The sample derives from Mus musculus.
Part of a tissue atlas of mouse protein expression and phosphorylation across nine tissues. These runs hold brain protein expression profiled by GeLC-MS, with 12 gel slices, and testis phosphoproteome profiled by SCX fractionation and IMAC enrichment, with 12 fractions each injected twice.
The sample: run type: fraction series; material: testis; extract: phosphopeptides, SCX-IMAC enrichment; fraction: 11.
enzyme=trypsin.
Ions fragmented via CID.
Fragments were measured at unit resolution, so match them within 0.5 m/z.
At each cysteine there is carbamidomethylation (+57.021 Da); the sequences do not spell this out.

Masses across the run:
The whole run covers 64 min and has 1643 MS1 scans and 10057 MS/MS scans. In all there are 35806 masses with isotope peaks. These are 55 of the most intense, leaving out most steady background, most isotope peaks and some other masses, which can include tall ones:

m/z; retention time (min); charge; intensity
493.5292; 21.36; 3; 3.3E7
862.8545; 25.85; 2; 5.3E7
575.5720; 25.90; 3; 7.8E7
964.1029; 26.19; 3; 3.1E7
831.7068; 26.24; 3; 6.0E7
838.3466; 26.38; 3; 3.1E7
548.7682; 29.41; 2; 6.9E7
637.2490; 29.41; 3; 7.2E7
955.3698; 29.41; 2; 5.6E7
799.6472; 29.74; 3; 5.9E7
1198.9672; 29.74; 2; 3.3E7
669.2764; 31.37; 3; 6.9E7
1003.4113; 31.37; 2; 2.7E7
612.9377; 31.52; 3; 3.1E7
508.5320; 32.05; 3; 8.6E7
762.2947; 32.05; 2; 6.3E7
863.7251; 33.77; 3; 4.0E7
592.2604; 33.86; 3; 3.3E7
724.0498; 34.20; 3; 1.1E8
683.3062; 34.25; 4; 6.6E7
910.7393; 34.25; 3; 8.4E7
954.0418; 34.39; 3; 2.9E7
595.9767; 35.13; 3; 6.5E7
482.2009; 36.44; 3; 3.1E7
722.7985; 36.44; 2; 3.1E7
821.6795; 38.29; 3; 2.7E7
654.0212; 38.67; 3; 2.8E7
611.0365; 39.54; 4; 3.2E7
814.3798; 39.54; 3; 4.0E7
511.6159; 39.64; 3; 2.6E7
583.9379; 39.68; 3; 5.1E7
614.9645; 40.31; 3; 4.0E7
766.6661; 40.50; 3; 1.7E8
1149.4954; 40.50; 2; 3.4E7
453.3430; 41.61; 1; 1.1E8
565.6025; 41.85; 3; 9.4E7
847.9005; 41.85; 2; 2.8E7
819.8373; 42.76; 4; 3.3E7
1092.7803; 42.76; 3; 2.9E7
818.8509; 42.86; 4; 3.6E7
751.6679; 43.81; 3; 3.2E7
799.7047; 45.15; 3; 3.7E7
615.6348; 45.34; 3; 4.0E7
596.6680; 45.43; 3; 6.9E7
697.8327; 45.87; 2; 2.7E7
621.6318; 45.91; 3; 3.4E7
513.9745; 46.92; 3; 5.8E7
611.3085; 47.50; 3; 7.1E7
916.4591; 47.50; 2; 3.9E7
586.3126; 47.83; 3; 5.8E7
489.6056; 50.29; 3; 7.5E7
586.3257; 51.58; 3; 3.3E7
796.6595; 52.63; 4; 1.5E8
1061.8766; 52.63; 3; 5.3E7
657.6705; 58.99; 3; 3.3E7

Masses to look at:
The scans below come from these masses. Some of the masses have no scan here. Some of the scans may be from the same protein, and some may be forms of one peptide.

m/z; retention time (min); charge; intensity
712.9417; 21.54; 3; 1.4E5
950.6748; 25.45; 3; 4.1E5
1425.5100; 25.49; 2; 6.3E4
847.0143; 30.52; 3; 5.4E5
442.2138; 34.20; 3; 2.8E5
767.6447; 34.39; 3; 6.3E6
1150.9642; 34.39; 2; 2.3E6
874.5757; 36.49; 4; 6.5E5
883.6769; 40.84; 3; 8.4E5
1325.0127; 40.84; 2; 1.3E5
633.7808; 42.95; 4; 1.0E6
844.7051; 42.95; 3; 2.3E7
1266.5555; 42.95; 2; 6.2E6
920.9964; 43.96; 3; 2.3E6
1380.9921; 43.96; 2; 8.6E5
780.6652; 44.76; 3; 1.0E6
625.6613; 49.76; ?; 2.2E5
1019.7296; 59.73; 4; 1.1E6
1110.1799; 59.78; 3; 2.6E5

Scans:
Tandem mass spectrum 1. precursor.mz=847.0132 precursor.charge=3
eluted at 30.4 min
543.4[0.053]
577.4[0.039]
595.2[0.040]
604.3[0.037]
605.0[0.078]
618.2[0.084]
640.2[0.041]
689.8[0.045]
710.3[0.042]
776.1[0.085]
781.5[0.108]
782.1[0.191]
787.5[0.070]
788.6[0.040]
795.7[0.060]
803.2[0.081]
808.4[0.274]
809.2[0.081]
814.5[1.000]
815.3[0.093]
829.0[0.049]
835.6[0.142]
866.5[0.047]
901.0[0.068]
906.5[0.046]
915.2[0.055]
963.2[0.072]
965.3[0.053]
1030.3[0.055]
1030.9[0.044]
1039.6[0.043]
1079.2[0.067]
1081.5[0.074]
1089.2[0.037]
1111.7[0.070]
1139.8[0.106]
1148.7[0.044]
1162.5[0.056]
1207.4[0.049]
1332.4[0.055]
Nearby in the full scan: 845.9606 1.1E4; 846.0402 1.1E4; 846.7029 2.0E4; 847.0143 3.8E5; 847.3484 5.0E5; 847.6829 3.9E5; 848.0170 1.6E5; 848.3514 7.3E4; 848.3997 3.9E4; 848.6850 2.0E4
ID: KSS[Phospho]PKEEVAS[Phospho]EPEEAAS[Phospho]PTTPK [uncertain]; or KS[Phospho]S[Phospho]PKEEVASEPEEAAS[Phospho]PTTPK [outside chance]; or KSS[Phospho]PKEEVAS[Phospho]EPEEAASPTT[Phospho]PK [outside chance]; or KS[Phospho]SPKEEVAS[Phospho]EPEEAAS[Phospho]PTTPK [outside chance]
Protein: Nucleolar protein 56 (Nop56, Q9D6Z1), if the peptide is right
Assigned peaks for the first candidate:
543.4	y5
710.3	y6
781.5	y7
1207.4	y11
604.3	y11++
1079.2	y19++
1162.5	y20++
965.3	b8
1332.4	b11
618.2	b11-H3PO4++
795.7	b14-H3PO4++
835.6	b14-H2O++ or y8-NH3
1139.8	b20-H2O++ or b20-NH3++
814.5	prec-H3PO4+++

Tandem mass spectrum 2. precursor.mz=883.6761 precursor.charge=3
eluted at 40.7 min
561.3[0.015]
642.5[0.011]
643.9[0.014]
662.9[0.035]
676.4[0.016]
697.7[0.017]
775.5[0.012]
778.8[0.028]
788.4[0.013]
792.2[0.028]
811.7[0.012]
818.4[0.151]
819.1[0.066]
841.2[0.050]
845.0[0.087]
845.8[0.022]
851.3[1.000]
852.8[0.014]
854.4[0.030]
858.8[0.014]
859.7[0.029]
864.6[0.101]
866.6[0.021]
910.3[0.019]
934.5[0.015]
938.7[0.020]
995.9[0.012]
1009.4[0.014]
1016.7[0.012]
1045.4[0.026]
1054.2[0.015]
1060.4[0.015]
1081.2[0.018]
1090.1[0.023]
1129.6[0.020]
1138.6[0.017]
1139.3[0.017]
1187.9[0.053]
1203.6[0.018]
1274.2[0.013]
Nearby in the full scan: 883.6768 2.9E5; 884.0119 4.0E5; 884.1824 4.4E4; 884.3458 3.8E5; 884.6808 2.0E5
ID: AFDFEKDDKDLS[Phospho]GS[Phospho]EEDVADEK [probable]
Protein: Synaptonemal complex protein 3 (Sycp3, P70281)
Assigned peaks:
841.2	y14++
662.9	b11++
1045.4	b18-H3PO4++
851.3	prec-H3PO4+++

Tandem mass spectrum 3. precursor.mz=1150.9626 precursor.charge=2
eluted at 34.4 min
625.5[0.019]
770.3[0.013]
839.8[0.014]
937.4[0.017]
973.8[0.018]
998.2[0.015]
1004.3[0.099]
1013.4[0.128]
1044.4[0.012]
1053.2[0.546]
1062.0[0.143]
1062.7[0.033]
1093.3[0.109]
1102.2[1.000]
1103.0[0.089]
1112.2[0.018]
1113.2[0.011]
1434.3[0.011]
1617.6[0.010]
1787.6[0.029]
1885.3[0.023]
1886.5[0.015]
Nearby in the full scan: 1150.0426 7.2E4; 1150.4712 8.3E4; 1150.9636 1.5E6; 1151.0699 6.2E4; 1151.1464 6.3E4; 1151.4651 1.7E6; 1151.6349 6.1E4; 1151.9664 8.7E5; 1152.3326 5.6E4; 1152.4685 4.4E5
ID: KQVREES[Phospho]GS[Phospho]S[Phospho]EEEAVLQR [probable]
Protein: HIRA-interacting protein 3 (Hirip3, Q8BLH7)
Assigned peaks:
770.3	b6
937.4	b7
1885.3	b15
1617.6	b13-H3PO4
1787.6	b15-H3PO4
1102.2	prec-H3PO4++
1886.5	b15 iso1

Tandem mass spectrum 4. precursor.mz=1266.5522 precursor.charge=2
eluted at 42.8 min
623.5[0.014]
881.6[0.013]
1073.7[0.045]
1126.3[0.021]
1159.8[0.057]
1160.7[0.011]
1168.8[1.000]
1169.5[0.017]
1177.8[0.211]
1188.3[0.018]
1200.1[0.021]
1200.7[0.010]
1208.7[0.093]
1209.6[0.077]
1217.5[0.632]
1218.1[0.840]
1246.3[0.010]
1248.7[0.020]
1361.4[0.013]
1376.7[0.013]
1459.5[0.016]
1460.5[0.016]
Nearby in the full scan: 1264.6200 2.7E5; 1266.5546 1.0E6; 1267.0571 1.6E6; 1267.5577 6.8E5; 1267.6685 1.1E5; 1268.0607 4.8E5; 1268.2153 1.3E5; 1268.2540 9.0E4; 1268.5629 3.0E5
ID: LQRPKEES[Phospho]S[Phospho]EDENEVSNILR [probable]
Protein: OTU domain-containing protein 4 (Otud4, B2RRE7)
Assigned peaks:
1073.7	y9
623.5	b5
881.6	b7
1459.5	b11
1218.1	prec-H3PO4++
1460.5	b11 iso1

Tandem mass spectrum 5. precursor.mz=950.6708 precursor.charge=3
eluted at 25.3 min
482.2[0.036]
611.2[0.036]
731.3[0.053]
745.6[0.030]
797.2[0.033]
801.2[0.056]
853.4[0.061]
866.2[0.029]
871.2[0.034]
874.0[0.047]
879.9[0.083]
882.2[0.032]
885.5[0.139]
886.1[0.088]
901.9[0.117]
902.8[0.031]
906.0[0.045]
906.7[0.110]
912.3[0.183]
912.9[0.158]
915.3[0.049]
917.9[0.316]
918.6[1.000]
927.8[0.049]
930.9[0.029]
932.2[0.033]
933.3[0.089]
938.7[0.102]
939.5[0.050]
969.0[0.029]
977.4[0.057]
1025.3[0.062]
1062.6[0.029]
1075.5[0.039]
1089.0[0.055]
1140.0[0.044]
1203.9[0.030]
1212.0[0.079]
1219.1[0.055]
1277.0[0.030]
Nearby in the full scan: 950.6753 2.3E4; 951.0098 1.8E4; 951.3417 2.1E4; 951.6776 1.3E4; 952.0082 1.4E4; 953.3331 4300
ID: AKVEGSTGANCQEES[Phospho]EES[Phospho]GEES[Phospho]PAK [probable]
Protein: HIRA-interacting protein 3 (Hirip3, Q8BLH7)
Assigned peaks:
482.2	y4
611.2	y5
797.2	y7
1025.3	y16++
1140.0	y19++
1212.0	y21++
915.3	b10
1075.5	b11
731.3	b14++
866.2	y8-H3PO4
917.9	prec-H3PO4+++

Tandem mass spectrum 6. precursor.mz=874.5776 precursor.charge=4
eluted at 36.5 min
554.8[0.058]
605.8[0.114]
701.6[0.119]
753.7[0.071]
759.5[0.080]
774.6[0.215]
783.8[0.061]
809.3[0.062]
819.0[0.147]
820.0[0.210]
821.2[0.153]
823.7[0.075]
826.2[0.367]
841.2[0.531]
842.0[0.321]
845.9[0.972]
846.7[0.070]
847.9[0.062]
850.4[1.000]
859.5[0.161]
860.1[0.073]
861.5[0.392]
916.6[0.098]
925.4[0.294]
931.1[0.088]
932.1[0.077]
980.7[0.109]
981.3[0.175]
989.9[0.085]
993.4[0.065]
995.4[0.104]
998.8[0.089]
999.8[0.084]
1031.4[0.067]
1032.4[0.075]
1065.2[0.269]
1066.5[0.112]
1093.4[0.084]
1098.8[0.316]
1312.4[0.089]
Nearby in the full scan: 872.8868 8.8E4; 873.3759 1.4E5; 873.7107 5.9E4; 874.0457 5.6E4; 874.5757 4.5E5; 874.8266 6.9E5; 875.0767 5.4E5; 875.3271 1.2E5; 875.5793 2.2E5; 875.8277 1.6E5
ID: S[Phospho]NTTCDGDKESEIEDVET[Phospho]DSGNS[Phospho]PEDLRR [outside chance]; or S[Phospho]NTTCDGDKESEIEDVETDS[Phospho]GNS[Phospho]PEDLRR [outside chance]; or SNT[Phospho]TCDGDKESEIEDVET[Phospho]DSGNS[Phospho]PEDLRR [outside chance]; or SNTT[Phospho]CDGDKESEIEDVET[Phospho]DSGNS[Phospho]PEDLRR [outside chance]
Protein: Mesoderm induction early response protein 3 (Mier3, Q3UHF3), if the peptide is right
Assigned peaks for the first candidate:
1066.5	y8
605.8	y10++
753.7	y12++
925.4	y15++
989.9	y16++
759.5	b13++
823.7	b14++
995.4	b17++
819.0	y14-H3PO4++
861.5	y22-H3PO4+++
1031.4	a9
931.1	b8 or b16++
850.4	prec-H3PO4++++

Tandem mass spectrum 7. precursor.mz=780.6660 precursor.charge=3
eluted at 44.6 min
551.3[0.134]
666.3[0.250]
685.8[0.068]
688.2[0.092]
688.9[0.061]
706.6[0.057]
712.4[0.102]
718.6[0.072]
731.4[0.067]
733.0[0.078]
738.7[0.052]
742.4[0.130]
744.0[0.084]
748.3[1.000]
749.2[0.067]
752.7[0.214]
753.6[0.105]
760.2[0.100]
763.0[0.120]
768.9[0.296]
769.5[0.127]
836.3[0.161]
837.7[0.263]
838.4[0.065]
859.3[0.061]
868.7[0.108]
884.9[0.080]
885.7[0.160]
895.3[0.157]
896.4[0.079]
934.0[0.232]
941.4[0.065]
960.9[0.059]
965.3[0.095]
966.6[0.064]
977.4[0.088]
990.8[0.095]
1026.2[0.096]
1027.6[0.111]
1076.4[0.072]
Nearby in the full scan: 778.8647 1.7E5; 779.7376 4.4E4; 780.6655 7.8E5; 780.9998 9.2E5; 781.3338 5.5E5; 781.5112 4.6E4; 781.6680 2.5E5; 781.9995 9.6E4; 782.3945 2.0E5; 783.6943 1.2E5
ID: TSTAIMS[Phospho]HHSLEEGLDMMNR [uncertain]; or TSTAIMSHHS[Phospho]LEEGLDMMNR [uncertain]
Protein: PABIR family member 2 (Pabir2, Q6NZE7)
Assigned peaks for the first candidate:
551.3	y4
666.3	y5
836.3	y7
965.3	y8
868.7	y14++
934.0	y15++
990.8	y16++
1026.2	y17++
688.2	b12++
752.7	b13++
895.3	b16++
960.9	b17++
884.9	y15-H3PO4++
941.4	y16-H3PO4++
1027.6	y18-H3PO4++
744.0	b13-H2O++
977.4	b18-H3PO4++ or y17-H3PO4++
748.3	prec-H3PO4+++

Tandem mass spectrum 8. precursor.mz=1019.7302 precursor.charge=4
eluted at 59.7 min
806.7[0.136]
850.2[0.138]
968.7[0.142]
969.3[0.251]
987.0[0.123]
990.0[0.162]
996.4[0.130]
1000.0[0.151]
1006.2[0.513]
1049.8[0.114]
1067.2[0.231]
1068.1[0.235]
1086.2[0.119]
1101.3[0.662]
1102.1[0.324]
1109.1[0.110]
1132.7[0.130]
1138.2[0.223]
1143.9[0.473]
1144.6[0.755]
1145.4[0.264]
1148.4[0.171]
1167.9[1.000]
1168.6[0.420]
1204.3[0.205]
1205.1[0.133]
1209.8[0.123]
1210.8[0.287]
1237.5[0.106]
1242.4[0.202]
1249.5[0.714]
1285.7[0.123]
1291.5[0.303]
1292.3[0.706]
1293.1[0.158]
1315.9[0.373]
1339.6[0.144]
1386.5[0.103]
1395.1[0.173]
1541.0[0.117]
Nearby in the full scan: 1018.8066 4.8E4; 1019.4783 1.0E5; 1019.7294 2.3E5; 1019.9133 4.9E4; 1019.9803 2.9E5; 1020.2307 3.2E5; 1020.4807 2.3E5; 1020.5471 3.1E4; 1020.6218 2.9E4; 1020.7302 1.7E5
ID: MAEDQAETIANLIEECGGLEKIEQLQNHENEDIYK as its M+1 isotope [uncertain]; or MAEDQAETIANLIEECGGLEKIEQLQNHEN[Deamidated]EDIYK [outside chance]; or MAEDQAETIANLIEECGGLEKIEQLQN[Deamidated]HENEDIYK [outside chance]
Protein: Importin subunit alpha-3 (Kpna4, O35343), if the peptide is right
Assigned peaks for the first candidate:
806.7	y20+++
1395.1	y23++
1006.2	y25+++
1143.9	y29+++
1167.9	y30+++

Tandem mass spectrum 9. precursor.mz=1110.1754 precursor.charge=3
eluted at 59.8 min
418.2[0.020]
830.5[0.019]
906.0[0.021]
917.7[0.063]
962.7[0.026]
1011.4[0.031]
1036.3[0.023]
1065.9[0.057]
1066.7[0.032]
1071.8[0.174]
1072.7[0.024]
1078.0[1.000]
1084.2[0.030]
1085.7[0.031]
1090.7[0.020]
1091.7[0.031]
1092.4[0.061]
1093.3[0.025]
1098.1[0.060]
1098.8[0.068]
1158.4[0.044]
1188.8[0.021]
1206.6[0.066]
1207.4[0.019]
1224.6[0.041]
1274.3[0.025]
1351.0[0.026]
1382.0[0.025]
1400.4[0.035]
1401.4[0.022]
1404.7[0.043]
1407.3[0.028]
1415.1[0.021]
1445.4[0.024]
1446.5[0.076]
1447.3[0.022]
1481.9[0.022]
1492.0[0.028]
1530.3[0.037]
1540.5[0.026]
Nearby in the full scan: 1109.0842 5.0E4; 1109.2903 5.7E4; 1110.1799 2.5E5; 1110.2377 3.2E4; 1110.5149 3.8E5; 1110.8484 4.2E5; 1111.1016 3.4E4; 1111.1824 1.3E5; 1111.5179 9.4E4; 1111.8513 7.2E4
ID: RNS[Phospho]GSSLVSSSSASSNLSHLEEDSWILWGR [outside chance]; or RNSGS[Phospho]SLVSSSSASSNLSHLEEDSWILWGR [outside chance]; or RNSGSS[Phospho]LVSSSSASSNLSHLEEDSWILWGR [outside chance]; or RNSGSSLVSSSSASSNLS[Phospho]HLEEDSWILWGR [outside chance]
Protein: Ecotropic viral integration site 5 protein (Evi5, P97366), if the peptide is right
Assigned peaks for the first candidate:
418.2	y3
830.5	y6
917.7	y7
1224.6	y22++
1274.3	y23++
1446.5	y27++
1206.6	b23++
1351.0	b26-H3PO4++
1407.3	b27-H3PO4++
1078.0	prec-H3PO4+++

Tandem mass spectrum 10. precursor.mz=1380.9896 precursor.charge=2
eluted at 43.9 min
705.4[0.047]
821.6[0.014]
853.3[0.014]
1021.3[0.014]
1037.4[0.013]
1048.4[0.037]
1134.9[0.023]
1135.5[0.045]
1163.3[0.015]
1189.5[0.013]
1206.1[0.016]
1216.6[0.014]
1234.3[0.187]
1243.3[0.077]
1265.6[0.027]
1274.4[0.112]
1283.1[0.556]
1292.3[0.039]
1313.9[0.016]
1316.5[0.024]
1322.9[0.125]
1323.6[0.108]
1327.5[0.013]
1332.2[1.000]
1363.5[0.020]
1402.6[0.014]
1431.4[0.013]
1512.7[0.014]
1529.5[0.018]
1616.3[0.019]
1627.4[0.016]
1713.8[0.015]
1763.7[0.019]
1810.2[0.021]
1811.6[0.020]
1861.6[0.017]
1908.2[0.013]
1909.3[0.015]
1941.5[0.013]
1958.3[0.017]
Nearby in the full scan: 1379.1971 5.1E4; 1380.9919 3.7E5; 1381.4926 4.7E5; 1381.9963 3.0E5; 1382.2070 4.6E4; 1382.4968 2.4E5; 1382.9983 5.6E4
ID: KVHPFEDS[Phospho]DS[Phospho]S[Phospho]EDEVDWQDTR [probable]
Protein: Serine/threonine-protein kinase RIO3 (Riok3, Q9DBU3)
Assigned peaks:
705.4	y5
1048.4	y8
1292.3	y10
1135.5	b9
1243.3	b19++
1037.4	b9-H3PO4
1234.3	b19-H2O++
1274.4	y10-H2O or a10
1332.2	prec-H3PO4++

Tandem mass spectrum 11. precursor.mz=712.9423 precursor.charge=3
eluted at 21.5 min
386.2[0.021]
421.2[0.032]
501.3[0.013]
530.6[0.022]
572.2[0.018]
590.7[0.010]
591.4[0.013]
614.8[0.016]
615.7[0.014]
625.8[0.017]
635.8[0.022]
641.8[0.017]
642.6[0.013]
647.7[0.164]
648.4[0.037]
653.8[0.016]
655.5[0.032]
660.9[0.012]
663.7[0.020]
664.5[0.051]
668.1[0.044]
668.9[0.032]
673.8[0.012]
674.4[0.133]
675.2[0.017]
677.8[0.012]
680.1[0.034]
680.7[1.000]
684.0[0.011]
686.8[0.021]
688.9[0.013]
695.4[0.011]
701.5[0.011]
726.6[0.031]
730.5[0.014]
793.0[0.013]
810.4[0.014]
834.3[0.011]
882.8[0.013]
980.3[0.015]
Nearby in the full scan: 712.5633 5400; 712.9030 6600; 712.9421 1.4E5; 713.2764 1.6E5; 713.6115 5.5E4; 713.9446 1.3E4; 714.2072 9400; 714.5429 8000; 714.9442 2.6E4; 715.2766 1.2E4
ID: GGRDS[Phospho]DQDS[Phospho]AEEGTAEKPK [uncertain]; or GGRDSDQDS[Phospho]AEEGT[Phospho]AEKPK [outside chance]; or GGRDS[Phospho]DQDSAEEGT[Phospho]AEKPK [outside chance]
Protein: F-box/LRR-repeat protein 3 (Fbxl3, Q8C4V4)
Assigned peaks for the first candidate:
386.2	b4
668.1	b6
980.3	b9-H3PO4
680.7	prec-H3PO4+++

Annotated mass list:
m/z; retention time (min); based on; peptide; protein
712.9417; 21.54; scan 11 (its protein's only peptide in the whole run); GGRDS[Phospho]DQDS[Phospho]AEEGTAEKPK (site uncertain); Fbxl3 (rests on one peptide)
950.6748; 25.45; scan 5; AKVEGSTGANCQEES[Phospho]EES[Phospho]GEES[Phospho]PAK; Hirip3
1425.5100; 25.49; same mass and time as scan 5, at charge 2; AKVEGSTGANCQEES[Phospho]EES[Phospho]GEES[Phospho]PAK; Hirip3
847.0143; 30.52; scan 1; KSS[Phospho]PKEEVAS[Phospho]EPEEAAS[Phospho]PTTPK (uncertain); Nop56, if the peptide is right
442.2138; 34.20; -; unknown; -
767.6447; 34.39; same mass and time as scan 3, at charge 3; KQVREES[Phospho]GS[Phospho]S[Phospho]EEEAVLQR; Hirip3
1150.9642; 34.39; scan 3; KQVREES[Phospho]GS[Phospho]S[Phospho]EEEAVLQR; Hirip3
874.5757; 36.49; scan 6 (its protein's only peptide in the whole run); S[Phospho]NTTCDGDKESEIEDVET[Phospho]DSGNS[Phospho]PEDLRR (only a guess); Mier3, if the peptide is right (rests on one peptide)
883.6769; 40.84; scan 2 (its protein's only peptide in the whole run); AFDFEKDDKDLS[Phospho]GS[Phospho]EEDVADEK; Sycp3 (rests on one peptide)
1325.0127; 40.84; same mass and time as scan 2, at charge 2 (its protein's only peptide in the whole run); AFDFEKDDKDLS[Phospho]GS[Phospho]EEDVADEK; Sycp3 (rests on one peptide)
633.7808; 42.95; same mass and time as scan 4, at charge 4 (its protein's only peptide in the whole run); LQRPKEES[Phospho]S[Phospho]EDENEVSNILR; Otud4 (rests on one peptide)
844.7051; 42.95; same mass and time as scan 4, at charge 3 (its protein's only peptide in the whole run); LQRPKEES[Phospho]S[Phospho]EDENEVSNILR; Otud4 (rests on one peptide)
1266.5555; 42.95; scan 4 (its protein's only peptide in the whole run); LQRPKEES[Phospho]S[Phospho]EDENEVSNILR; Otud4 (rests on one peptide)
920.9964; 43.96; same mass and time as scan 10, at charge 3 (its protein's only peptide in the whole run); KVHPFEDS[Phospho]DS[Phospho]S[Phospho]EDEVDWQDTR; Riok3 (rests on one peptide)
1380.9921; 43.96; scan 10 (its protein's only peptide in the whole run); KVHPFEDS[Phospho]DS[Phospho]S[Phospho]EDEVDWQDTR; Riok3 (rests on one peptide)
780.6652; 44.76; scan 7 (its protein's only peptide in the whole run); TSTAIMS[Phospho]HHSLEEGLDMMNR (site uncertain); Pabir2 (rests on one peptide)
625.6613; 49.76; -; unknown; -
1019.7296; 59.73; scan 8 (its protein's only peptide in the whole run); MAEDQAETIANLIEECGGLEKIEQLQNHENEDIYK as its M+1 isotope (only a guess); Kpna4, if the peptide is right (rests on one peptide)
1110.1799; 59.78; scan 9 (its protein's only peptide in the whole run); RNS[Phospho]GSSLVSSSSASSNLSHLEEDSWILWGR (only a guess); Evi5, if the peptide is right (rests on one peptide)

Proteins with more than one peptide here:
- Scans 3 and 5: 2 peptides of HIRA-interacting protein 3 (Hirip3, Q8BLH7). These scans cover residues 199-241 of its 601 residues.